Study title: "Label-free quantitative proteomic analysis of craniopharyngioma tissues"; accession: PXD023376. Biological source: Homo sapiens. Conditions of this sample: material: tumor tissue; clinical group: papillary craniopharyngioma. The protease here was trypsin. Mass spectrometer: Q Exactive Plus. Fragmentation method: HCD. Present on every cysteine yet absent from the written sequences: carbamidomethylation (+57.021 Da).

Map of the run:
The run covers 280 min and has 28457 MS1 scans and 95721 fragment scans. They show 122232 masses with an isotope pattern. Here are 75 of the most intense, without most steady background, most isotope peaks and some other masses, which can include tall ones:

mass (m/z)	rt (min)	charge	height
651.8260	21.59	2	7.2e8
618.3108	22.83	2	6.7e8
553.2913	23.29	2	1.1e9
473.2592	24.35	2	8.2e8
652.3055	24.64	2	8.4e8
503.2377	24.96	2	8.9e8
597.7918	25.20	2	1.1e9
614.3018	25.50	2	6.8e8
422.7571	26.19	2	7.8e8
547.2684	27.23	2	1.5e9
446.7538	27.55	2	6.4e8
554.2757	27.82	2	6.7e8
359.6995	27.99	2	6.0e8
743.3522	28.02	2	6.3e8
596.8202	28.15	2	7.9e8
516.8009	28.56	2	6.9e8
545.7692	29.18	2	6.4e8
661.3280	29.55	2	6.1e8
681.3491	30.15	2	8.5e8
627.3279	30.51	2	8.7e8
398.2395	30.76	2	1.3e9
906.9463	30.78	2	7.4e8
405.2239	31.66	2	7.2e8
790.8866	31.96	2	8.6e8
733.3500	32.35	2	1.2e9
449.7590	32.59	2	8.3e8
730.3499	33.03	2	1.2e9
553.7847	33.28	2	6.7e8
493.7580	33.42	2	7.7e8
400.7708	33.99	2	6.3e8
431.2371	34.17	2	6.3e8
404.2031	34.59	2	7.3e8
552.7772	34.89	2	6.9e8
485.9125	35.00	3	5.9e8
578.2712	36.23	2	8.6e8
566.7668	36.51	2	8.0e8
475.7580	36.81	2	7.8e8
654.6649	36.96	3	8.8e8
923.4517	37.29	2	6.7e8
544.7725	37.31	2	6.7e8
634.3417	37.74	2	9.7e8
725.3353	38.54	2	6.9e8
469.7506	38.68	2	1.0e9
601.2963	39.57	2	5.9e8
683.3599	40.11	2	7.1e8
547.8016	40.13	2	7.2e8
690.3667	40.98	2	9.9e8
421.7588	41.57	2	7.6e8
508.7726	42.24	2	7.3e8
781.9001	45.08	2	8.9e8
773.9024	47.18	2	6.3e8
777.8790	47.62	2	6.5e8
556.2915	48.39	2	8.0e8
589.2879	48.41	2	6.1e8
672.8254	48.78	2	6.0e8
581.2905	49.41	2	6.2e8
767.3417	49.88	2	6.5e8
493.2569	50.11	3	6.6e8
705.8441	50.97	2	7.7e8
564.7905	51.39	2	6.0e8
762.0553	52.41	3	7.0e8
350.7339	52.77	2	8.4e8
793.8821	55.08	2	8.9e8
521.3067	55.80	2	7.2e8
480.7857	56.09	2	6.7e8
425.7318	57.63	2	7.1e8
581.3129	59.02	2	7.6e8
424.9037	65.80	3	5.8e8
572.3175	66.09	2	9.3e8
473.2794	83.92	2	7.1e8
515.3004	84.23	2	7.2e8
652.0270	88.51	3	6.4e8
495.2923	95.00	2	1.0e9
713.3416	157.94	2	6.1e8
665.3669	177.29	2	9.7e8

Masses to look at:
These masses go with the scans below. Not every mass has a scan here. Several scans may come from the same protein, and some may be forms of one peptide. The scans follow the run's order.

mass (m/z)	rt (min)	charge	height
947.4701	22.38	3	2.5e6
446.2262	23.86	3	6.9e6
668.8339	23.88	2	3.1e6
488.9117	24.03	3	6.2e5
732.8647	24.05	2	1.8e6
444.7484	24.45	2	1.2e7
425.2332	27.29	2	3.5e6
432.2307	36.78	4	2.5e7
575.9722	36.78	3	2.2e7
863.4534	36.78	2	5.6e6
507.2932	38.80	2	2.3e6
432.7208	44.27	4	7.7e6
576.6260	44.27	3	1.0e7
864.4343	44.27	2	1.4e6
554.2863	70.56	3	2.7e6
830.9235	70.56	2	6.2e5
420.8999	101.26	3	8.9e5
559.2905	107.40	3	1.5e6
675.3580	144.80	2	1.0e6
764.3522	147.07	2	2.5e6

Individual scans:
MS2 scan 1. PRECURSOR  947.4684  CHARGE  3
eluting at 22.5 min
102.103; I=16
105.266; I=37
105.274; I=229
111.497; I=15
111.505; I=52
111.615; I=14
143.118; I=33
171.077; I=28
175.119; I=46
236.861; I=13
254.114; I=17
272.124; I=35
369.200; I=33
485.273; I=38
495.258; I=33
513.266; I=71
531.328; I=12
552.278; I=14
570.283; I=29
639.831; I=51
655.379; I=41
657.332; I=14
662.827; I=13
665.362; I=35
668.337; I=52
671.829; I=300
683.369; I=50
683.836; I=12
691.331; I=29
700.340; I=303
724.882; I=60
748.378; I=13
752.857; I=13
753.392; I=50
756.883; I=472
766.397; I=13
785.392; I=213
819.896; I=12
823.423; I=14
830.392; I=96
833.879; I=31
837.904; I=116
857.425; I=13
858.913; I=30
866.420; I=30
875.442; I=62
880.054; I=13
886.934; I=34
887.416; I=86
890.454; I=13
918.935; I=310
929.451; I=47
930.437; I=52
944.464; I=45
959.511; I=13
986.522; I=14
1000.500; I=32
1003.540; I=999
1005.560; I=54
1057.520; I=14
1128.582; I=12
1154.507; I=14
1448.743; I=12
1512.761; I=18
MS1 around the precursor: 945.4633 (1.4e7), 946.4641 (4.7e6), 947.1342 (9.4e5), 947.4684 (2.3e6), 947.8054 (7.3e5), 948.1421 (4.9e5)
Best hit: LLNETRDMLESPDFSTVLNTCLNR via the M+2 peak - about even; or MGFHVIYKTPCGLCLRTMQEIER via the M+1 peak - less likely
More than one peptide fits the precursor and some of the fragments.
Source protein: Peroxisomal biogenesis factor 3 (PEX3, P56589), if the peptide is right
Labelled peaks (top candidate):
102.103; I=16 [?]
105.266; I=37 [?]
105.274; I=229 [?]
111.497; I=15 [?]
111.505; I=52 [?]
111.615; I=14 [?]
143.118; I=33 [?]
171.077; I=28 [?]
175.119; I=46 [y1]
236.861; I=13 [?]
254.114; I=17 [?]
272.124; I=35 [?]
369.200; I=33 [?]
485.273; I=38 [?]
495.258; I=33 [y8^2+]
513.266; I=71 [?]
531.328; I=12 [?]
552.278; I=14 [?]
570.283; I=29 [?]
639.831; I=51 [?]
655.379; I=41 [?]
657.332; I=14 [?]
662.827; I=13 [y11^2+]
665.362; I=35 [?]
668.337; I=52 [?]
671.829; I=300 [?]
683.369; I=50 [?]
683.836; I=12 [?]
691.331; I=29 [b12-H2O^2+]
700.340; I=303 [b12^2+]
724.882; I=60 [?]
748.378; I=13 [?]
752.857; I=13 [?]
753.392; I=50 [?]
756.883; I=472 [?]
766.397; I=13 [?]
785.392; I=213 [?]
819.896; I=12 [?]
823.423; I=14 [?]
830.392; I=96 [?]
833.879; I=31 [?]
837.904; I=116 [?]
857.425; I=13 [?]
858.913; I=30 [?]
866.420; I=30 [?]
875.442; I=62 [?]
880.054; I=13 [?]
886.934; I=34 [?]
887.416; I=86 [?]
890.454; I=13 [y7]
918.935; I=310 [?]
929.451; I=47 [?]
930.437; I=52 [?]
944.464; I=45 [?]
959.511; I=13 [?]
986.522; I=14 [?]
1000.500; I=32 [?]
1003.540; I=999 [?]
1005.560; I=54 [?]
1057.520; I=14 [?]
1128.582; I=12 [?]
1154.507; I=14 [?]
1448.743; I=12 [?]
1512.761; I=18 [?]

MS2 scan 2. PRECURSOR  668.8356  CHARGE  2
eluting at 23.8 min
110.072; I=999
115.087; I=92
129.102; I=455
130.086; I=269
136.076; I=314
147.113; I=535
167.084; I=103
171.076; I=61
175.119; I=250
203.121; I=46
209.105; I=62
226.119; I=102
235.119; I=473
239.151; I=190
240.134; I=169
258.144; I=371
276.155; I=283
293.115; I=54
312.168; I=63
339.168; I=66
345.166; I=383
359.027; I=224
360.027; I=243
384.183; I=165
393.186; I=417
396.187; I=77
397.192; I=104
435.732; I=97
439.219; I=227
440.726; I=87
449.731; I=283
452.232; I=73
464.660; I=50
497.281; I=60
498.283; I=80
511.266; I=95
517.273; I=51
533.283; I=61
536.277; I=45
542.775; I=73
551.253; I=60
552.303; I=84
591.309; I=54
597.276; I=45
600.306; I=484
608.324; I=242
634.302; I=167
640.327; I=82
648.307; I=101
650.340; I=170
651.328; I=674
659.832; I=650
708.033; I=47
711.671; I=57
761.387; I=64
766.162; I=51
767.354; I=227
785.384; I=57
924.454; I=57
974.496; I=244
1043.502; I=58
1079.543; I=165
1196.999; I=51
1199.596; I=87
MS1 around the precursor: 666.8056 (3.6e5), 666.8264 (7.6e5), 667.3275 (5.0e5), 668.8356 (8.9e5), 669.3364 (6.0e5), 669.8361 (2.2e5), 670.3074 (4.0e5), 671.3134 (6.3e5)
Best hit: HPQAHVDIYEK - almost certain
Source protein: NADPH:adrenodoxin oxidoreductase, mitochondrial (FDXR, P22570)
Labelled peaks:
110.072; I=999 [imm H]
115.087; I=92 [?]
129.102; I=455 [y1-H2O]
130.086; I=269 [y1-NH3]
136.076; I=314 [imm Y]
147.113; I=535 [y1]
167.084; I=103 [?]
171.076; I=61 [?]
175.119; I=250 [?]
203.121; I=46 [?]
209.105; I=62 [int(AH)]
226.119; I=102 [int(PQ)]
235.119; I=473 [b2]
239.151; I=190 [?]
240.134; I=169 [?]
258.144; I=371 [y2-H2O]
276.155; I=283 [y2]
293.115; I=54 [int(YE)]
312.168; I=63 [?]
339.168; I=66 [?]
345.166; I=383 [b3-H2O]
359.027; I=224 [?]
360.027; I=243 [?]
384.183; I=165 [b7-H2O^2+]
393.186; I=417 [b7^2+]
396.187; I=77 [?]
397.192; I=104 [?]
435.732; I=97 [?]
439.219; I=227 [y3]
440.726; I=87 [b8-H2O^2+]
449.731; I=283 [b8^2+]
452.232; I=73 [y7^2+]
464.660; I=50 [?]
497.281; I=60 [?]
498.283; I=80 [?]
511.266; I=95 [?]
517.273; I=51 [?]
533.283; I=61 [int(PQAHV)]
536.277; I=45 [?]
542.775; I=73 [y9-H2O^2+]
551.253; I=60 [?]
552.303; I=84 [y4]
591.309; I=54 [?]
597.276; I=45 [?]
600.306; I=484 [y10^2+]
608.324; I=242 [?]
634.302; I=167 [?]
640.327; I=82 [?]
648.307; I=101 [int(PQAHVD)]
650.340; I=170 [?]
651.328; I=674 [?]
659.832; I=650 [p-H2O^2+]
708.033; I=47 [?]
711.671; I=57 [?]
761.387; I=64 [?]
766.162; I=51 [?]
767.354; I=227 [b7-H2O]
785.384; I=57 [?]
924.454; I=57 [?]
974.496; I=244 [y8]
1043.502; I=58 [b9-H2O]
1079.543; I=165 [?]
1196.999; I=51 [?]
1199.596; I=87 [y10]

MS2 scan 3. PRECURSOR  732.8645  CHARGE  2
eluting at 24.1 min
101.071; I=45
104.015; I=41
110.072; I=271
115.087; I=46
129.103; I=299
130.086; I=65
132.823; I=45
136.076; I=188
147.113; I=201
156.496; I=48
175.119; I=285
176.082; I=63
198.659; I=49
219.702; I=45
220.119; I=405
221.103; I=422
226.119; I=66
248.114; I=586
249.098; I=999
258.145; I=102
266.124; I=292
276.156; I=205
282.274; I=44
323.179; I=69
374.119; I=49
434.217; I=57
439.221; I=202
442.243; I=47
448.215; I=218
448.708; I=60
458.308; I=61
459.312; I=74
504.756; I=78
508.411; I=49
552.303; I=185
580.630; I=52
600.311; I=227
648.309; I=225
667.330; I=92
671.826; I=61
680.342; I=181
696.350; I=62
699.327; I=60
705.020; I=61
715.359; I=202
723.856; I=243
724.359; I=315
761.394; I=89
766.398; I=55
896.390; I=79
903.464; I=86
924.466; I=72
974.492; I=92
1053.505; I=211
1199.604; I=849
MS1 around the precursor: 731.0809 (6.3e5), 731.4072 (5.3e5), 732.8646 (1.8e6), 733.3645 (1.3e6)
Against scan 2, this peptide measures about 128.06 Da heavier. Shared peaks include scan 2's y1, y2, y3, y4, y8, y10 and y10^2+.
Best hit: QHPQAHVDIYEK - almost certain
Source protein: a variant or close relative of NADPH:adrenodoxin oxidoreductase, mitochondrial (FDXR, P22570)
Labelled peaks:
101.071; I=45 [a1]
104.015; I=41 [?]
110.072; I=271 [imm H]
115.087; I=46 [?]
129.103; I=299 [y1-H2O]
130.086; I=65 [y1-NH3]
132.823; I=45 [?]
136.076; I=188 [imm Y]
147.113; I=201 [y1]
156.496; I=48 [?]
175.119; I=285 [?]
176.082; I=63 [?]
198.659; I=49 [?]
219.702; I=45 [?]
220.119; I=405 [?]
221.103; I=422 [?]
226.119; I=66 [int(PQ)]
248.114; I=586 [b2-H2O]
249.098; I=999 [b2-NH3]
258.145; I=102 [y2-H2O]
266.124; I=292 [b2]
276.156; I=205 [y2]
282.274; I=44 [?]
323.179; I=69 [?]
374.119; I=49 [?]
434.217; I=57 [int(HPQA)]
439.221; I=202 [y3]
442.243; I=47 [?]
448.215; I=218 [b8-H2O^2+]
448.708; I=60 [b8-NH3^2+]
458.308; I=61 [?]
459.312; I=74 [?]
504.756; I=78 [b9-H2O^2+]
508.411; I=49 [?]
552.303; I=185 [y4]
580.630; I=52 [?]
600.311; I=227 [y10^2+]
648.309; I=225 [int(PQAHVD)]
667.330; I=92 [y5]
671.826; I=61 [?]
680.342; I=181 [?]
696.350; I=62 [?]
699.327; I=60 [b6]
705.020; I=61 [?]
715.359; I=202 [?]
723.856; I=243 [p-H2O^2+]
724.359; I=315 [p-NH3^2+]
761.394; I=89 [?]
766.398; I=55 [y6]
896.390; I=79 [?]
903.464; I=86 [y7]
924.466; I=72 [?]
974.492; I=92 [y8]
1053.505; I=211 [?]
1199.604; I=849 [y10]

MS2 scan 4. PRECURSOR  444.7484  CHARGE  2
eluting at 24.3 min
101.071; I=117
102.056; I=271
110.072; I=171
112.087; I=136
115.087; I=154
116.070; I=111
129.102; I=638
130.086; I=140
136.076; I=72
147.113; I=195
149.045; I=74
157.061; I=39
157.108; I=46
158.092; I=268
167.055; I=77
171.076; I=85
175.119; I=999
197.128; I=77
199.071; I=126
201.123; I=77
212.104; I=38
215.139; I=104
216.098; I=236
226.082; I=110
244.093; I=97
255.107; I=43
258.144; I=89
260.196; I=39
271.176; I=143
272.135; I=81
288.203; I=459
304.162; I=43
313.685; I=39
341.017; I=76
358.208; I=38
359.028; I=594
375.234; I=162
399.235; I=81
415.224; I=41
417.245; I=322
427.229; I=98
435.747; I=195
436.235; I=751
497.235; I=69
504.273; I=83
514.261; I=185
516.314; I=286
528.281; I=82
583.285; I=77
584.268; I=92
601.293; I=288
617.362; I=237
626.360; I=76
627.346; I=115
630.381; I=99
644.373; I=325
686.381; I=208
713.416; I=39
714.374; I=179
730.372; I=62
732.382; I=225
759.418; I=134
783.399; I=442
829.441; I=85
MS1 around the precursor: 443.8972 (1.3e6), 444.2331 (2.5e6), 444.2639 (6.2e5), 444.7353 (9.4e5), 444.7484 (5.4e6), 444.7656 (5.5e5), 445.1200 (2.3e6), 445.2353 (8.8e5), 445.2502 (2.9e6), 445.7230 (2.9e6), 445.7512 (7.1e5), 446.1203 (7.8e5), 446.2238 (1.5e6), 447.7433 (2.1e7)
Best hit: RDLESLR - almost certain
Source protein: Thioredoxin domain-containing protein 5 (TXNDC5, Q8NBS9)
Labelled peaks:
101.071; I=117 [?]
102.056; I=271 [imm E]
110.072; I=171 [?]
112.087; I=136 [imm R-NH3]
115.087; I=154 [?]
116.070; I=111 [?]
129.102; I=638 [?]
130.086; I=140 [?]
136.076; I=72 [?]
147.113; I=195 [?]
149.045; I=74 [?]
157.061; I=39 [?]
157.108; I=46 [y1-H2O]
158.092; I=268 [y1-NH3]
167.055; I=77 [?]
171.076; I=85 [?]
175.119; I=999 [y1]
197.128; I=77 [?]
199.071; I=126 [?]
201.123; I=77 [int(SL)]
212.104; I=38 [?]
215.139; I=104 [?]
216.098; I=236 [?]
226.082; I=110 [?]
244.093; I=97 [?]
255.107; I=43 [b2-NH3]
258.144; I=89 [?]
260.196; I=39 [?]
271.176; I=143 [y2-NH3]
272.135; I=81 [b2]
288.203; I=459 [y2]
304.162; I=43 [?]
313.685; I=39 [?]
341.017; I=76 [?]
358.208; I=38 [y3-NH3]
359.028; I=594 [?]
375.234; I=162 [y3]
399.235; I=81 [?]
415.224; I=41 [?]
417.245; I=322 [?]
427.229; I=98 [?]
435.747; I=195 [p-H2O^2+]
436.235; I=751 [p-NH3^2+]
497.235; I=69 [b4-NH3]
504.273; I=83 [y4]
514.261; I=185 [b4]
516.314; I=286 [?]
528.281; I=82 [?]
583.285; I=77 [b5-H2O]
584.268; I=92 [b5-NH3]
601.293; I=288 [b5]
617.362; I=237 [y5]
626.360; I=76 [?]
627.346; I=115 [?]
630.381; I=99 [?]
644.373; I=325 [?]
686.381; I=208 [a6]
713.416; I=39 [?]
714.374; I=179 [b6]
730.372; I=62 [?]
732.382; I=225 [y6]
759.418; I=134 [?]
783.399; I=442 [?]
829.441; I=85 [?]

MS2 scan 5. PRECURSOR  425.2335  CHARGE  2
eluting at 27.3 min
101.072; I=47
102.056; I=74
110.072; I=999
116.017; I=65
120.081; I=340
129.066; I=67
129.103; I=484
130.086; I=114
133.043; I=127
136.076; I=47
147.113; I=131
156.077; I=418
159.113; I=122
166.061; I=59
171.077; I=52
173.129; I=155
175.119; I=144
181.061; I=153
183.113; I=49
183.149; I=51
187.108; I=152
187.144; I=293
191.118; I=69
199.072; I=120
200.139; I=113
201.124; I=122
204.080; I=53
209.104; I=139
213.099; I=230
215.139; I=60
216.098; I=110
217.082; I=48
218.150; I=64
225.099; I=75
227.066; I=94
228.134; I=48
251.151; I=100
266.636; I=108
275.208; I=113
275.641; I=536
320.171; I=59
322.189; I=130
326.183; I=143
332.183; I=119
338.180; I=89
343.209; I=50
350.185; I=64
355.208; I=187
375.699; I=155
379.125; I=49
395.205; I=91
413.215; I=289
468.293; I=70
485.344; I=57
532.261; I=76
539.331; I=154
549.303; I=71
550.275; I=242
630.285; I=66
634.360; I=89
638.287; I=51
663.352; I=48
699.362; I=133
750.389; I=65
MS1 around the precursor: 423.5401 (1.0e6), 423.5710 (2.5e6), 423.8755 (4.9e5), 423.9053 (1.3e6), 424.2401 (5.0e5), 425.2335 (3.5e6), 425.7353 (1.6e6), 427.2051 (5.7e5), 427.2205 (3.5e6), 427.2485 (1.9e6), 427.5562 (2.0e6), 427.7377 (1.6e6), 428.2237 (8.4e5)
Best hit: VSIHSLGH - almost certain
Source protein: Tubulointerstitial nephritis antigen-like (TINAGL1, Q9GZM7)
Labelled peaks:
101.072; I=47 [?]
102.056; I=74 [?]
110.072; I=999 [imm H]
116.017; I=65 [?]
120.081; I=340 [?]
129.066; I=67 [?]
129.103; I=484 [?]
130.086; I=114 [?]
133.043; I=127 [?]
136.076; I=47 [?]
147.113; I=131 [?]
156.077; I=418 [y1]
159.113; I=122 [a2]
166.061; I=59 [?]
171.077; I=52 [?]
173.129; I=155 [int(SI-CO)]
175.119; I=144 [?]
181.061; I=153 [?]
183.113; I=49 [int(SI-H2O)]
183.149; I=51 [?]
187.108; I=152 [b2]
187.144; I=293 [?]
191.118; I=69 [?]
199.072; I=120 [?]
200.139; I=113 [?]
201.124; I=122 [int(SI)]
204.080; I=53 [?]
209.104; I=139 [?]
213.099; I=230 [y2]
215.139; I=60 [?]
216.098; I=110 [?]
217.082; I=48 [?]
218.150; I=64 [?]
225.099; I=75 [int(HS)]
227.066; I=94 [?]
228.134; I=48 [?]
251.151; I=100 [int(IH)]
266.636; I=108 [y5-H2O^2+]
275.208; I=113 [?]
275.641; I=536 [y5^2+]
320.171; I=59 [int(SIH-H2O)]
322.189; I=130 [?]
326.183; I=143 [y3]
332.183; I=119 [y6^2+]
338.180; I=89 [int(SIH)]
343.209; I=50 [?]
350.185; I=64 [?]
355.208; I=187 [?]
375.699; I=155 [y7^2+]
379.125; I=49 [?]
395.205; I=91 [y4-H2O]
413.215; I=289 [y4]
468.293; I=70 [?]
485.344; I=57 [?]
532.261; I=76 [y5-H2O]
539.331; I=154 [?]
549.303; I=71 [?]
550.275; I=242 [y5]
630.285; I=66 [?]
634.360; I=89 [?]
638.287; I=51 [?]
663.352; I=48 [y6]
699.362; I=133 [?]
750.389; I=65 [y7]

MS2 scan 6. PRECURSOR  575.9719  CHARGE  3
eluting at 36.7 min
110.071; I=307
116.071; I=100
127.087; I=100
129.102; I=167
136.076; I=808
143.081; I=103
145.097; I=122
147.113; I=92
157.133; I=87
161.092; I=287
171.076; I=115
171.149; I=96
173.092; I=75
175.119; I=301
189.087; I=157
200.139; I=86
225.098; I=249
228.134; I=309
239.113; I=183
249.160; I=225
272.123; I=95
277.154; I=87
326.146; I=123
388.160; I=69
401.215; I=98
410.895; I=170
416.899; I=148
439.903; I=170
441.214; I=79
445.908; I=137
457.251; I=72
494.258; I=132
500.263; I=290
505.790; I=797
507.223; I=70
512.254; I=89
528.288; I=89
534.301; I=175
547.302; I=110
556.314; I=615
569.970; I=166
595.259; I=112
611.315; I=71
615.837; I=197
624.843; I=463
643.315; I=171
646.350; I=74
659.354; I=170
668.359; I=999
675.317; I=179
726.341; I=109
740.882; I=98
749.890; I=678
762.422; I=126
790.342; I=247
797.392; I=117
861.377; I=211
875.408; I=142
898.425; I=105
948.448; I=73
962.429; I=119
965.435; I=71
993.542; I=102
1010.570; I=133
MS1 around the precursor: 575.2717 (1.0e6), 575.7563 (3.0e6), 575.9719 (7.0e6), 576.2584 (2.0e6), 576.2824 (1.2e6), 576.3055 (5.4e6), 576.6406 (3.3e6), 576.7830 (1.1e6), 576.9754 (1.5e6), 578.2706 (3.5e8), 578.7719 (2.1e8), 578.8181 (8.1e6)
Best hit: GGIYSHTPVSLGRPER - highly likely
Source protein: Tubulointerstitial nephritis antigen-like (TINAGL1, Q9GZM7)
Labelled peaks:
110.071; I=307 [imm H]
116.071; I=100 [?]
127.087; I=100 [?]
129.102; I=167 [?]
136.076; I=808 [imm Y]
143.081; I=103 [?]
145.097; I=122 [?]
147.113; I=92 [?]
157.133; I=87 [?]
161.092; I=287 [?]
171.076; I=115 [?]
171.149; I=96 [?]
173.092; I=75 [?]
175.119; I=301 [y1]
189.087; I=157 [?]
200.139; I=86 [a3]
225.098; I=249 [int(SH)]
228.134; I=309 [b3]
239.113; I=183 [int(HT)]
249.160; I=225 [int(IY-CO)]
272.123; I=95 [?]
277.154; I=87 [int(IY)]
326.146; I=123 [int(SHT)]
388.160; I=69 [int(YSH)]
401.215; I=98 [y3]
410.895; I=170 [?]
416.899; I=148 [?]
439.903; I=170 [?]
441.214; I=79 [?]
445.908; I=137 [?]
457.251; I=72 [?]
494.258; I=132 [?]
500.263; I=290 [y13^3+]
505.790; I=797 [y9^2+]
507.223; I=70 [?]
512.254; I=89 [?]
528.288; I=89 [?]
534.301; I=175 [?]
547.302; I=110 [?]
556.314; I=615 [y10^2+]
569.970; I=166 [p-H2O^3+]
595.259; I=112 [?]
611.315; I=71 [?]
615.837; I=197 [y11-H2O^2+]
624.843; I=463 [y11^2+]
643.315; I=171 [?]
646.350; I=74 [?]
659.354; I=170 [y12-H2O^2+]
668.359; I=999 [y12^2+]
675.317; I=179 [?]
726.341; I=109 [?]
740.882; I=98 [y13-H2O^2+]
749.890; I=678 [y13^2+]
762.422; I=126 [?]
790.342; I=247 [?]
797.392; I=117 [?]
861.377; I=211 [?]
875.408; I=142 [?]
898.425; I=105 [?]
948.448; I=73 [?]
962.429; I=119 [?]
965.435; I=71 [?]
993.542; I=102 [y9-NH3]
1010.570; I=133 [y9]
Likely also present: TSTADYAM(+15.99)FK (2+, m/z 575.76): y1 147.113, b2 189.087, y3 441.214, y4 512.254, y5 675.317, y6 790.342, y7 861.377, y8 962.429

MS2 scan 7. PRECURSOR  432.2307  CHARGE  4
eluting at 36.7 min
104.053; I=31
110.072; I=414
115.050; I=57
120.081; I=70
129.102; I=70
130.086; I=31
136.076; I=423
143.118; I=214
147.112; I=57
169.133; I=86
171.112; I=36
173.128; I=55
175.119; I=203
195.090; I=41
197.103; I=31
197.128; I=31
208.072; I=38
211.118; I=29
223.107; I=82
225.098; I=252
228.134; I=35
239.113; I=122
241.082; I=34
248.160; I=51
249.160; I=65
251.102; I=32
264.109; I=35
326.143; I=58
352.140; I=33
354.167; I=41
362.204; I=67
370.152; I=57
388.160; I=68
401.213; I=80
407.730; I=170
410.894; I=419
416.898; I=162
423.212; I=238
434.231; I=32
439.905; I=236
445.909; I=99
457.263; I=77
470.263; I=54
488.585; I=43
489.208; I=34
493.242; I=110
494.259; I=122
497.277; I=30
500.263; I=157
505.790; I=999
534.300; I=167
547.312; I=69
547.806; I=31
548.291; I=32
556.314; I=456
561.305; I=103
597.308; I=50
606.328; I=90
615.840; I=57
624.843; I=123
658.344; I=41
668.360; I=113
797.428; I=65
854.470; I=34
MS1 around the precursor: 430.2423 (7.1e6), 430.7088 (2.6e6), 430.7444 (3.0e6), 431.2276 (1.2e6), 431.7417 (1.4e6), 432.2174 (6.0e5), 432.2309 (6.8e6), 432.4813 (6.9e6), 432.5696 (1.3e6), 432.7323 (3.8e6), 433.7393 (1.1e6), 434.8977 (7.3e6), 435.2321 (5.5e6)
The same neutral mass as scan 6, in a different charge state and at about the same time. Recurring here: that scan's b3, y1, y3, y9^2+, y10^2+, y11^2+, y12^2+ and y13^3+.
Best hit: GGIYSHTPVSLGRPER - almost certain
Source protein: Tubulointerstitial nephritis antigen-like (TINAGL1, Q9GZM7)
Labelled peaks:
104.053; I=31 [?]
110.072; I=414 [imm H]
115.050; I=57 [b2]
120.081; I=70 [?]
129.102; I=70 [?]
130.086; I=31 [?]
136.076; I=423 [imm Y]
143.118; I=214 [int(GI-CO)]
147.112; I=57 [?]
169.133; I=86 [int(PV-CO)]
171.112; I=36 [int(GI)]
173.128; I=55 [?]
175.119; I=203 [y1]
195.090; I=41 [?]
197.103; I=31 [int(SH-CO)]
197.128; I=31 [int(PV)]
208.072; I=38 [?]
211.118; I=29 [int(HT-CO)]
223.107; I=82 [int(YS-CO)]
225.098; I=252 [int(SH)]
228.134; I=35 [b3]
239.113; I=122 [int(HT)]
241.082; I=34 [?]
248.160; I=51 [?]
249.160; I=65 [?]
251.102; I=32 [int(YS)]
264.109; I=35 [?]
326.143; I=58 [int(SHT)]
352.140; I=33 [?]
354.167; I=41 [?]
362.204; I=67 [?]
370.152; I=57 [int(YSH-H2O)]
388.160; I=68 [int(YSH)]
401.213; I=80 [y3]
407.730; I=170 [y7^2+]
410.894; I=419 [?]
416.898; I=162 [y11^3+]
423.212; I=238 [?]
434.231; I=32 [?]
439.905; I=236 [?]
445.909; I=99 [y12^3+]
457.263; I=77 [y8^2+]
470.263; I=54 [?]
488.585; I=43 [?]
489.208; I=34 [int(YSHT)]
493.242; I=110 [?]
494.259; I=122 [?]
497.277; I=30 [y9-NH3^2+]
500.263; I=157 [y13^3+]
505.790; I=999 [y9^2+]
534.300; I=167 [?]
547.312; I=69 [y10-H2O^2+]
547.806; I=31 [y10-NH3^2+]
548.291; I=32 [?]
556.314; I=456 [y10^2+]
561.305; I=103 [?]
597.308; I=50 [y5-NH3]
606.328; I=90 [?]
615.840; I=57 [y11-H2O^2+]
624.843; I=123 [y11^2+]
658.344; I=41 [?]
668.360; I=113 [y12^2+]
797.428; I=65 [y7-NH3]
854.470; I=34 [?]

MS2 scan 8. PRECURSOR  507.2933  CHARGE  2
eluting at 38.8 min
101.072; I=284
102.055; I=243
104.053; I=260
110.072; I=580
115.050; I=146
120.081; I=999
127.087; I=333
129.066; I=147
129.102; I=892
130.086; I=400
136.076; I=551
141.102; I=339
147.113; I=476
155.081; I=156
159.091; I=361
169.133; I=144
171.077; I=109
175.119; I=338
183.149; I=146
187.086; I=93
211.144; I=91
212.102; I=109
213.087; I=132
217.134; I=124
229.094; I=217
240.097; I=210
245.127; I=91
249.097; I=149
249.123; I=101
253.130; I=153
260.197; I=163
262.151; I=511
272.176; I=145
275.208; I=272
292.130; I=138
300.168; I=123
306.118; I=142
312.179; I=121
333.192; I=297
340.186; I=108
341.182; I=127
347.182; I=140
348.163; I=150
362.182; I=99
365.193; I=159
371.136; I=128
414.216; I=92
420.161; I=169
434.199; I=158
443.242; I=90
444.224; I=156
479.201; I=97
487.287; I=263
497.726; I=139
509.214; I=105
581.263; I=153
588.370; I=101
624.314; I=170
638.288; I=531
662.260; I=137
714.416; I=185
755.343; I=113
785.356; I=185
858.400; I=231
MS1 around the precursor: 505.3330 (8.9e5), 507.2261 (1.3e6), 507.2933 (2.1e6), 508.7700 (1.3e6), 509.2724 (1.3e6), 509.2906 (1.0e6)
Best hit: LWNIPDKK - almost certain
Source protein: WD repeat-containing protein 44 (WDR44, Q5JSH3)
Labelled peaks:
101.072; I=284 [?]
102.055; I=243 [?]
104.053; I=260 [?]
110.072; I=580 [?]
115.050; I=146 [?]
120.081; I=999 [?]
127.087; I=333 [?]
129.066; I=147 [?]
129.102; I=892 [y1-H2O]
130.086; I=400 [y1-NH3]
136.076; I=551 [?]
141.102; I=339 [?]
147.113; I=476 [y1]
155.081; I=156 [?]
159.091; I=361 [imm W]
169.133; I=144 [?]
171.077; I=109 [?]
175.119; I=338 [?]
183.149; I=146 [?]
187.086; I=93 [?]
211.144; I=91 [?]
212.102; I=109 [?]
213.087; I=132 [?]
217.134; I=124 [?]
229.094; I=217 [?]
240.097; I=210 [?]
245.127; I=91 [?]
249.097; I=149 [?]
249.123; I=101 [?]
253.130; I=153 [?]
260.197; I=163 [?]
262.151; I=511 [?]
272.176; I=145 [a2]
275.208; I=272 [y2]
292.130; I=138 [?]
300.168; I=123 [b2]
306.118; I=142 [?]
312.179; I=121 [?]
333.192; I=297 [?]
340.186; I=108 [?]
341.182; I=127 [?]
347.182; I=140 [?]
348.163; I=150 [?]
362.182; I=99 [?]
365.193; I=159 [?]
371.136; I=128 [?]
414.216; I=92 [b3]
420.161; I=169 [?]
434.199; I=158 [?]
443.242; I=90 [?]
444.224; I=156 [?]
479.201; I=97 [?]
487.287; I=263 [y4]
497.726; I=139 [?]
509.214; I=105 [?]
581.263; I=153 [?]
588.370; I=101 [?]
624.314; I=170 [?]
638.288; I=531 [?]
662.260; I=137 [?]
714.416; I=185 [y6]
755.343; I=113 [?]
785.356; I=185 [?]
858.400; I=231 [?]
Likely also present: GGNFGFGDSR (2+, m/z 507.23): b2 115.050, y1 175.119, b3 229.094, y2 262.151, y4 434.199, y6 638.288, y7 785.356

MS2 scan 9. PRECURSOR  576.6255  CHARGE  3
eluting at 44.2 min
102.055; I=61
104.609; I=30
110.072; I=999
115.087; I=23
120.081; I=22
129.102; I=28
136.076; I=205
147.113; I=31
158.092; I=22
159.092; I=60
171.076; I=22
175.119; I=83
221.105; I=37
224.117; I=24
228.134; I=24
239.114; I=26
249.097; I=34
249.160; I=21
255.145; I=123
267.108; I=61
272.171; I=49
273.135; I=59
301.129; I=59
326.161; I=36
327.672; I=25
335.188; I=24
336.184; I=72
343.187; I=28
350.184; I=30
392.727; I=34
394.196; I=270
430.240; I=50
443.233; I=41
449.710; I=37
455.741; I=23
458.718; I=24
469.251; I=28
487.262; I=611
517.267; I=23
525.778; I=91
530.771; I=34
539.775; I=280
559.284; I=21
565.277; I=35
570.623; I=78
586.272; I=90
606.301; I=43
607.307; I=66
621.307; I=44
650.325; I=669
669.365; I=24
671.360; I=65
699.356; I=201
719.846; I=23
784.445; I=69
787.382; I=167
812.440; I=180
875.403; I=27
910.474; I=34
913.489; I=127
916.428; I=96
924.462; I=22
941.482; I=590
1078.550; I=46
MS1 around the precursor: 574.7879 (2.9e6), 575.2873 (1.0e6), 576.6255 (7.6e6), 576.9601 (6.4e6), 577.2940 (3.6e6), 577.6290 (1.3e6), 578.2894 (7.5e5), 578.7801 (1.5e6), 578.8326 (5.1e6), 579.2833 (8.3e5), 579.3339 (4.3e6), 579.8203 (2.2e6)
Best hit: WRENLLEHYGGTPR - almost certain
Source protein: Nidogen-2 (NID2, Q14112)
Labelled peaks:
102.055; I=61 [imm E]
104.609; I=30 [?]
110.072; I=999 [imm H]
115.087; I=23 [?]
120.081; I=22 [?]
129.102; I=28 [?]
136.076; I=205 [imm Y]
147.113; I=31 [?]
158.092; I=22 [y1-NH3]
159.092; I=60 [imm W]
171.076; I=22 [?]
175.119; I=83 [y1]
221.105; I=37 [?]
224.117; I=24 [?]
228.134; I=24 [int(NL)]
239.114; I=26 [int(EH-CO)]
249.097; I=34 [int(EH-H2O)]
249.160; I=21 [?]
255.145; I=123 [y2-NH3]
267.108; I=61 [int(EH)]
272.171; I=49 [y2]
273.135; I=59 [int(HY-CO)]
301.129; I=59 [int(HY)]
326.161; I=36 [b2-NH3]
327.672; I=25 [?]
335.188; I=24 [?]
336.184; I=72 [?]
343.187; I=28 [b2]
350.184; I=30 [b5^2+]
392.727; I=34 [?]
394.196; I=270 [y7^2+]
430.240; I=50 [y4]
443.233; I=41 [?]
449.710; I=37 [y8-H2O^2+]
455.741; I=23 [?]
458.718; I=24 [y8^2+]
469.251; I=28 [y5-H2O]
487.262; I=611 [y5]
517.267; I=23 [?]
525.778; I=91 [?]
530.771; I=34 [b8-H2O^2+]
539.775; I=280 [b8^2+]
559.284; I=21 [?]
565.277; I=35 [?]
570.623; I=78 [p-H2O^3+]
586.272; I=90 [b4]
606.301; I=43 [?]
607.307; I=66 [?]
621.307; I=44 [b9^2+]
650.325; I=669 [y6]
669.365; I=24 [?]
671.360; I=65 [a5]
699.356; I=201 [b5]
719.846; I=23 [b12-H2O^2+]
784.445; I=69 [a6]
787.382; I=167 [y7]
812.440; I=180 [b6]
875.403; I=27 [?]
910.474; I=34 [?]
913.489; I=127 [a7]
916.428; I=96 [y8]
924.462; I=22 [b7-NH3]
941.482; I=590 [b7]
1078.550; I=46 [b8]

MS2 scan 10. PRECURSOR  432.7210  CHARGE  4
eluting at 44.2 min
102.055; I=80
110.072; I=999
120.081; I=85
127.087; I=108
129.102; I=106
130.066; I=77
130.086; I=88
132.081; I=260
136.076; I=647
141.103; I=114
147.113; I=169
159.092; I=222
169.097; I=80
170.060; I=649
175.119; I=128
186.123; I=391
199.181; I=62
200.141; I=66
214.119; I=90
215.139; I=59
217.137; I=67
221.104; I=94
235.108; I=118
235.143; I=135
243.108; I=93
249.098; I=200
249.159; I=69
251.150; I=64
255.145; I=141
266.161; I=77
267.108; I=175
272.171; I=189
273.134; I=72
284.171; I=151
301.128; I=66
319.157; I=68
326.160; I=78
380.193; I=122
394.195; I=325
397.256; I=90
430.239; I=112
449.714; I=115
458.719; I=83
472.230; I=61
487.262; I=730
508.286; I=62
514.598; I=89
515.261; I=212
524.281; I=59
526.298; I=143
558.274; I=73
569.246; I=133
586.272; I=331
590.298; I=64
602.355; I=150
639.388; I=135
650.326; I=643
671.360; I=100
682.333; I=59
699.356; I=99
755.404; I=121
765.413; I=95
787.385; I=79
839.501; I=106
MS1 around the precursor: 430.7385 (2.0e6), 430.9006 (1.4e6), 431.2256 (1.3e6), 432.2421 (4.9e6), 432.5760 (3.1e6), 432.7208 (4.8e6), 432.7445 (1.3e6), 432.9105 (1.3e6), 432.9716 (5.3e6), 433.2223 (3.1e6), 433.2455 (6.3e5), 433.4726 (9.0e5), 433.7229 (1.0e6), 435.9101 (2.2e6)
The same neutral mass as scan 9, in a different charge state and at about the same time. The peaks in common include scan 9's y1, y2, y4, y5, y6, y7, y7^2+ and y8^2+.
Best hit: WRENLLEHYGGTPR - almost certain
Source protein: Nidogen-2 (NID2, Q14112)
Labelled peaks:
102.055; I=80 [imm E]
110.072; I=999 [imm H]
120.081; I=85 [?]
127.087; I=108 [?]
129.102; I=106 [?]
130.066; I=77 [?]
130.086; I=88 [?]
132.081; I=260 [?]
136.076; I=647 [imm Y]
141.103; I=114 [?]
147.113; I=169 [?]
159.092; I=222 [imm W]
169.097; I=80 [?]
170.060; I=649 [?]
175.119; I=128 [y1]
186.123; I=391 [?]
199.181; I=62 [?]
200.141; I=66 [?]
214.119; I=90 [?]
215.139; I=59 [?]
217.137; I=67 [?]
221.104; I=94 [?]
235.108; I=118 [?]
235.143; I=135 [?]
243.108; I=93 [?]
249.098; I=200 [int(EH-H2O)]
249.159; I=69 [?]
251.150; I=64 [?]
255.145; I=141 [y2-NH3]
266.161; I=77 [?]
267.108; I=175 [int(EH)]
272.171; I=189 [y2]
273.134; I=72 [int(HY-CO)]
284.171; I=151 [?]
301.128; I=66 [int(HY)]
319.157; I=68 [?]
326.160; I=78 [b2-NH3]
380.193; I=122 [int(LEH)]
394.195; I=325 [y7^2+]
397.256; I=90 [?]
430.239; I=112 [y4]
449.714; I=115 [y8-H2O^2+]
458.719; I=83 [y8^2+]
472.230; I=61 [b3]
487.262; I=730 [y5]
508.286; I=62 [?]
514.598; I=89 [y13^3+]
515.261; I=212 [y9^2+]
524.281; I=59 [?]
526.298; I=143 [?]
558.274; I=73 [a4]
569.246; I=133 [b4-NH3]
586.272; I=331 [b4]
590.298; I=64 [?]
602.355; I=150 [?]
639.388; I=135 [?]
650.326; I=643 [y6]
671.360; I=100 [a5]
682.333; I=59 [b5-NH3]
699.356; I=99 [b5]
755.404; I=121 [?]
765.413; I=95 [?]
787.385; I=79 [y7]
839.501; I=106 [?]

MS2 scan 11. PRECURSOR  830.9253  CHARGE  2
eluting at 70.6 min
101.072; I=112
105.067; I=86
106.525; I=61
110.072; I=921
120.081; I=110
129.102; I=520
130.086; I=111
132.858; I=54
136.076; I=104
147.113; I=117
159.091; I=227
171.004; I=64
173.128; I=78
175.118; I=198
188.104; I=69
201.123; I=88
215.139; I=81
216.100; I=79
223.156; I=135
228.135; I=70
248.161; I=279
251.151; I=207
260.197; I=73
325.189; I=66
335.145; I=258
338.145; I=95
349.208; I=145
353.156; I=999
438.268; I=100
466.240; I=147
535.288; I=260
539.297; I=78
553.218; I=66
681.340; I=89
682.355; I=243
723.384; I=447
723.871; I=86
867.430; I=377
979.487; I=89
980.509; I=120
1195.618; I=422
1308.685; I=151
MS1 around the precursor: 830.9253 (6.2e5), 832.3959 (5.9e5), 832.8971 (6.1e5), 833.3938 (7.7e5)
Best hit: SQHINTLGQFWTTK - almost certain
Source protein: Short-chain dehydrogenase/reductase 3 (DHRS3, O75911)
Labelled peaks:
101.072; I=112 [imm Q]
105.067; I=86 [?]
106.525; I=61 [?]
110.072; I=921 [imm H]
120.081; I=110 [imm F]
129.102; I=520 [y1-H2O]
130.086; I=111 [y1-NH3]
132.858; I=54 [?]
136.076; I=104 [?]
147.113; I=117 [y1]
159.091; I=227 [imm W]
171.004; I=64 [?]
173.128; I=78 [?]
175.118; I=198 [?]
188.104; I=69 [a2]
201.123; I=88 [?]
215.139; I=81 [int(TL)]
216.100; I=79 [b2]
223.156; I=135 [int(HI-CO)]
228.135; I=70 [int(IN)]
248.161; I=279 [y2]
251.151; I=207 [int(HI)]
260.197; I=73 [?]
325.189; I=66 [?]
335.145; I=258 [b3-H2O]
338.145; I=95 [?]
349.208; I=145 [y3]
353.156; I=999 [b3]
438.268; I=100 [?]
466.240; I=147 [b4]
535.288; I=260 [y4]
539.297; I=78 [?]
553.218; I=66 [?]
681.340; I=89 [b6]
682.355; I=243 [y5]
723.384; I=447 [y12^2+]
723.871; I=86 [?]
867.430; I=377 [y7]
979.487; I=89 [b9]
980.509; I=120 [y8]
1195.618; I=422 [y10]
1308.685; I=151 [y11]

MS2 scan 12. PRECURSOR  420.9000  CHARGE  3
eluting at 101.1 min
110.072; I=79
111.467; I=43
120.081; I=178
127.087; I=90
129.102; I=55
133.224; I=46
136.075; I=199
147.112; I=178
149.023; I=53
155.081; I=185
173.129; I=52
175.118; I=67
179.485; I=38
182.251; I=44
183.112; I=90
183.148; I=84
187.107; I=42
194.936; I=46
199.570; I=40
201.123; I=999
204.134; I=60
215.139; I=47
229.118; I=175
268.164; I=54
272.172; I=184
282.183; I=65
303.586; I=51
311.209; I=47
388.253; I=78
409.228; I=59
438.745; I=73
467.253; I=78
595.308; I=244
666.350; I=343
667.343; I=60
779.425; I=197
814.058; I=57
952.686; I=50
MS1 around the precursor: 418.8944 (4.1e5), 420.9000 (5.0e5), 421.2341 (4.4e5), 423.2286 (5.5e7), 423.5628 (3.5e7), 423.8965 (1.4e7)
Best hit: DLVGPLAWHPR - almost certain
Source protein: NAD-dependent protein deacetylase sirtuin-3, mitochondrial (SIRT3, Q9NTG7)
Labelled peaks:
110.072; I=79 [imm H]
111.467; I=43 [?]
120.081; I=178 [?]
127.087; I=90 [int(GP-CO)]
129.102; I=55 [?]
133.224; I=46 [?]
136.075; I=199 [?]
147.112; I=178 [?]
149.023; I=53 [?]
155.081; I=185 [int(GP)]
173.129; I=52 [?]
175.118; I=67 [y1]
179.485; I=38 [?]
182.251; I=44 [?]
183.112; I=90 [?]
183.148; I=84 [?]
187.107; I=42 [?]
194.936; I=46 [?]
199.570; I=40 [?]
201.123; I=999 [a2]
204.134; I=60 [?]
215.139; I=47 [?]
229.118; I=175 [b2]
268.164; I=54 [int(GPL)]
272.172; I=184 [y2]
282.183; I=65 [int(PLA)]
303.586; I=51 [?]
311.209; I=47 [?]
388.253; I=78 [?]
409.228; I=59 [y3]
438.745; I=73 [y7^2+]
467.253; I=78 [y8^2+]
595.308; I=244 [y4]
666.350; I=343 [y5]
667.343; I=60 [?]
779.425; I=197 [y6]
814.058; I=57 [?]
952.686; I=50 [?]

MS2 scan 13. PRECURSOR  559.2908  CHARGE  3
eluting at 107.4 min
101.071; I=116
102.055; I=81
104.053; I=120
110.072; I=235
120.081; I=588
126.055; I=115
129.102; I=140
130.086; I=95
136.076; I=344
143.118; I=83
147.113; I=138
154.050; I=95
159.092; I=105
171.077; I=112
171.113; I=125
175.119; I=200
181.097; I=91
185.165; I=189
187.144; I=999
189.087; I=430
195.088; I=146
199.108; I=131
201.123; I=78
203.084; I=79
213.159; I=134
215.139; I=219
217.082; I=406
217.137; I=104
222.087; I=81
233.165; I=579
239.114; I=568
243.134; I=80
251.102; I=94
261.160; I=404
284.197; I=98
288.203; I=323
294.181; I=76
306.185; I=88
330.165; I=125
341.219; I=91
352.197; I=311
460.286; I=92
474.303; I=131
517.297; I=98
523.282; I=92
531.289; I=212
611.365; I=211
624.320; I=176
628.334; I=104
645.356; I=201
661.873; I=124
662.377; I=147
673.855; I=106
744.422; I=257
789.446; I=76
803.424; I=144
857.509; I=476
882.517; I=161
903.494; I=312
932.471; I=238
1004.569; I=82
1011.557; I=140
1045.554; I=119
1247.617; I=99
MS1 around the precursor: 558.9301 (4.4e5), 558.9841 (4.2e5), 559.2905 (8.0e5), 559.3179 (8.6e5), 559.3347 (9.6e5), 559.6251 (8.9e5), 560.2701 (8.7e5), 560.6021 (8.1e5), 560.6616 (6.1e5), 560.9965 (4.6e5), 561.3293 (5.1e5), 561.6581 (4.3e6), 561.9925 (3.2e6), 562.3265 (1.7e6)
Best hit: SELVAMLEEEELRK - almost certain
Source protein: ADP-ribosylation factor-like protein 1 (ARL1, P40616)
Labelled peaks:
101.071; I=116 [?]
102.055; I=81 [imm E]
104.053; I=120 [imm M]
110.072; I=235 [?]
120.081; I=588 [?]
126.055; I=115 [?]
129.102; I=140 [y1-H2O]
130.086; I=95 [y1-NH3]
136.076; I=344 [?]
143.118; I=83 [?]
147.113; I=138 [y1]
154.050; I=95 [?]
159.092; I=105 [?]
171.077; I=112 [?]
171.113; I=125 [?]
175.119; I=200 [?]
181.097; I=91 [?]
185.165; I=189 [?]
187.144; I=999 [?]
189.087; I=430 [a2]
195.088; I=146 [?]
199.108; I=131 [?]
201.123; I=78 [?]
203.084; I=79 [?]
213.159; I=134 [?]
215.139; I=219 [?]
217.082; I=406 [b2]
217.137; I=104 [?]
222.087; I=81 [?]
233.165; I=579 [?]
239.114; I=568 [?]
243.134; I=80 [?]
251.102; I=94 [?]
261.160; I=404 [?]
284.197; I=98 [?]
288.203; I=323 [?]
294.181; I=76 [?]
306.185; I=88 [?]
330.165; I=125 [b3]
341.219; I=91 [?]
352.197; I=311 [?]
460.286; I=92 [?]
474.303; I=131 [?]
517.297; I=98 [?]
523.282; I=92 [y8^2+]
531.289; I=212 [?]
611.365; I=211 [?]
624.320; I=176 [y10^2+]
628.334; I=104 [?]
645.356; I=201 [?]
661.873; I=124 [?]
662.377; I=147 [?]
673.855; I=106 [y11^2+]
744.422; I=257 [?]
789.446; I=76 [?]
803.424; I=144 [y6]
857.509; I=476 [?]
882.517; I=161 [?]
903.494; I=312 [?]
932.471; I=238 [y7]
1004.569; I=82 [?]
1011.557; I=140 [?]
1045.554; I=119 [y8]
1247.617; I=99 [y10]

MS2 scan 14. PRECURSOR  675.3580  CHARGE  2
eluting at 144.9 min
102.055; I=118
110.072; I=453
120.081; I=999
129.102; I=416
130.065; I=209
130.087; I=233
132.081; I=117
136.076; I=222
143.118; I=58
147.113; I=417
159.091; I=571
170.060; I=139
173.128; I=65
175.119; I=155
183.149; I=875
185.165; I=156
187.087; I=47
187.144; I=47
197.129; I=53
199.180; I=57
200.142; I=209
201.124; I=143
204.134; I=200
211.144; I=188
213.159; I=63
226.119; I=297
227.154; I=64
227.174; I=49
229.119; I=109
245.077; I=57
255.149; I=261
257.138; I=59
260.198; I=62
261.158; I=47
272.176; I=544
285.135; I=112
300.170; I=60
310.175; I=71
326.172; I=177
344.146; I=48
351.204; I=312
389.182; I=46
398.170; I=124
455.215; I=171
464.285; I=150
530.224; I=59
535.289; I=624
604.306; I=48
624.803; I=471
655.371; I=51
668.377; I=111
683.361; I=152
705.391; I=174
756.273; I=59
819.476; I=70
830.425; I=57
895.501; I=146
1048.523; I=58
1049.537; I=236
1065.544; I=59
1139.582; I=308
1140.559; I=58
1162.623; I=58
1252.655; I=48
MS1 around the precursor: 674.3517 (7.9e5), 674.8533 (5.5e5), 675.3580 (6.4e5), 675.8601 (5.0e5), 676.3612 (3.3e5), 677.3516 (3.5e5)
Best hit: PIDEVQGFLFGK - almost certain
Source protein: UDP-glucose:glycoprotein glucosyltransferase 1 (UGGT1, Q9NYU2)
Labelled peaks:
102.055; I=118 [imm E]
110.072; I=453 [?]
120.081; I=999 [imm F]
129.102; I=416 [y1-H2O]
130.065; I=209 [?]
130.087; I=233 [y1-NH3]
132.081; I=117 [?]
136.076; I=222 [?]
143.118; I=58 [?]
147.113; I=417 [y1]
159.091; I=571 [?]
170.060; I=139 [?]
173.128; I=65 [?]
175.119; I=155 [?]
183.149; I=875 [a2]
185.165; I=156 [?]
187.087; I=47 [?]
187.144; I=47 [?]
197.129; I=53 [?]
199.180; I=57 [?]
200.142; I=209 [?]
201.124; I=143 [?]
204.134; I=200 [y2]
211.144; I=188 [b2]
213.159; I=63 [?]
226.119; I=297 [?]
227.154; I=64 [?]
227.174; I=49 [?]
229.119; I=109 [?]
245.077; I=57 [?]
255.149; I=261 [?]
257.138; I=59 [?]
260.198; I=62 [?]
261.158; I=47 [?]
272.176; I=544 [?]
285.135; I=112 [?]
300.170; I=60 [?]
310.175; I=71 [?]
326.172; I=177 [b3]
344.146; I=48 [int(DEV)]
351.204; I=312 [y3]
389.182; I=46 [?]
398.170; I=124 [?]
455.215; I=171 [b4]
464.285; I=150 [y4]
530.224; I=59 [?]
535.289; I=624 [?]
604.306; I=48 [?]
624.803; I=471 [?]
655.371; I=51 [?]
668.377; I=111 [y6]
683.361; I=152 [?]
705.391; I=174 [?]
756.273; I=59 [?]
819.476; I=70 [?]
830.425; I=57 [?]
895.501; I=146 [y8]
1048.523; I=58 [?]
1049.537; I=236 [?]
1065.544; I=59 [?]
1139.582; I=308 [y10]
1140.559; I=58 [?]
1162.623; I=58 [?]
1252.655; I=48 [y11]

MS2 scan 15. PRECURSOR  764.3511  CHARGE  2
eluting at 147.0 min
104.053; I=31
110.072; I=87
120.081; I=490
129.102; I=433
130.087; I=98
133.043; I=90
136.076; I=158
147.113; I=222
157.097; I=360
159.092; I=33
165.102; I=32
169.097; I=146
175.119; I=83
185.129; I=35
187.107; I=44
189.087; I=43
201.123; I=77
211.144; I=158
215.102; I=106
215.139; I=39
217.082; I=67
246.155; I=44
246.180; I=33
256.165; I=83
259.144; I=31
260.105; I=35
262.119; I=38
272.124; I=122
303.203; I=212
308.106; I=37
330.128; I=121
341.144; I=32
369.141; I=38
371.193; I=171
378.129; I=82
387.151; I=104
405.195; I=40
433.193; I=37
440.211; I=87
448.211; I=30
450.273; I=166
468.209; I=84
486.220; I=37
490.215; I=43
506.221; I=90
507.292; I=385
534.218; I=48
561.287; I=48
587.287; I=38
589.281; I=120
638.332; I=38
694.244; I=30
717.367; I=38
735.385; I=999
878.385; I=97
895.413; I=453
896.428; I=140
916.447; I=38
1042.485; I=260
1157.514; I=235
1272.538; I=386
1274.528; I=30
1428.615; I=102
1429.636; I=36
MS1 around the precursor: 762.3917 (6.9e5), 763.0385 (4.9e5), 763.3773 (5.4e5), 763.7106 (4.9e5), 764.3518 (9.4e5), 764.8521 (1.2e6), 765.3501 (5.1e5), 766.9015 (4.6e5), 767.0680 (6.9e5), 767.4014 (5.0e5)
Best hit: VGVN(+0.98)DFCPMGFGVK - almost certain
Source protein: Biglycan (BGN, P21810)
Labelled peaks:
104.053; I=31 [imm M]
110.072; I=87 [?]
120.081; I=490 [imm F]
129.102; I=433 [a2]
130.087; I=98 [y1-NH3]
133.043; I=90 [imm C(cam)]
136.076; I=158 [?]
147.113; I=222 [y1]
157.097; I=360 [b2]
159.092; I=33 [?]
165.102; I=32 [?]
169.097; I=146 [?]
175.119; I=83 [?]
185.129; I=35 [?]
187.107; I=44 [int(VN(+0.98)-CO)]
189.087; I=43 [?]
201.123; I=77 [?]
211.144; I=158 [?]
215.102; I=106 [int(VN(+0.98))]
215.139; I=39 [?]
217.082; I=67 [?]
246.155; I=44 [?]
246.180; I=33 [y2]
256.165; I=83 [b3]
259.144; I=31 [?]
260.105; I=35 [?]
262.119; I=38 [int(GFG)]
272.124; I=122 [int(GVN(+0.98))]
303.203; I=212 [y3]
308.106; I=37 [int(FC)]
330.128; I=121 [int(VN(+0.98)D)]
341.144; I=32 [?]
369.141; I=38 [?]
371.193; I=171 [b4]
378.129; I=82 [int(N(+0.98)DF)]
387.151; I=104 [int(GVN(+0.98)D)]
405.195; I=40 [?]
433.193; I=37 [int(PMGF)]
440.211; I=87 [?]
448.211; I=30 [y8^2+]
450.273; I=166 [y4]
468.209; I=84 [b5-H2O]
486.220; I=37 [b5]
490.215; I=43 [int(PMGFG)]
506.221; I=90 [?]
507.292; I=385 [y5]
534.218; I=48 [?]
561.287; I=48 [?]
587.287; I=38 [?]
589.281; I=120 [int(PMGFGV)]
638.332; I=38 [y6]
694.244; I=30 [?]
717.367; I=38 [?]
735.385; I=999 [y7]
878.385; I=97 [y8-NH3]
895.413; I=453 [y8]
896.428; I=140 [?]
916.447; I=38 [?]
1042.485; I=260 [y9]
1157.514; I=235 [y10]
1272.538; I=386 [y11]
1274.528; I=30 [?]
1428.615; I=102 [y13]
1429.636; I=36 [?]

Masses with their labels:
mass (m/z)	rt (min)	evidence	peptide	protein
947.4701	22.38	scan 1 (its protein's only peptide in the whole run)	LLNETRDMLESPDFSTVLNTCLNR via the M+2 peak (only a guess)	PEX3, if the peptide is right (rests on one peptide)
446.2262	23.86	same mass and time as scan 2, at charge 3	HPQAHVDIYEK	FDXR
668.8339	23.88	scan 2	HPQAHVDIYEK	FDXR
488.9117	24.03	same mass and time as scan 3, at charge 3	QHPQAHVDIYEK	a variant or close relative of FDXR
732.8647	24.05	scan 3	QHPQAHVDIYEK	a variant or close relative of FDXR
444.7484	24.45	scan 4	RDLESLR	TXNDC5
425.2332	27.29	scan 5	VSIHSLGH	TINAGL1
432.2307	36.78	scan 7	GGIYSHTPVSLGRPER	TINAGL1
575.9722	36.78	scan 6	GGIYSHTPVSLGRPER	TINAGL1
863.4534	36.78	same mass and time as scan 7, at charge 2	GGIYSHTPVSLGRPER	TINAGL1
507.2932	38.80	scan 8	LWNIPDKK	WDR44
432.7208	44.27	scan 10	WRENLLEHYGGTPR	NID2
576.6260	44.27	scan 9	WRENLLEHYGGTPR	NID2
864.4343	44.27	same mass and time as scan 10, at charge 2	WRENLLEHYGGTPR	NID2
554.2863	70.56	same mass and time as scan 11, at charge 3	SQHINTLGQFWTTK	DHRS3
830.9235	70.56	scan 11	SQHINTLGQFWTTK	DHRS3
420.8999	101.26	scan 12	DLVGPLAWHPR	SIRT3
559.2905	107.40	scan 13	SELVAMLEEEELRK	ARL1
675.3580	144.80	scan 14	PIDEVQGFLFGK	UGGT1
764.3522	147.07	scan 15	VGVN(+0.98)DFCPMGFGVK	BGN

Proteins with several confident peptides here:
- Scans 2 and 3: 2 peptides of NADPH:adrenodoxin oxidoreductase, mitochondrial (FDXR, P22570) or of its close relatives.
- Scans 5, 6 and 7: 2 peptides of Tubulointerstitial nephritis antigen-like (TINAGL1, Q9GZM7). These scans cover residues 242-249 and 378-393 of its 467 residues.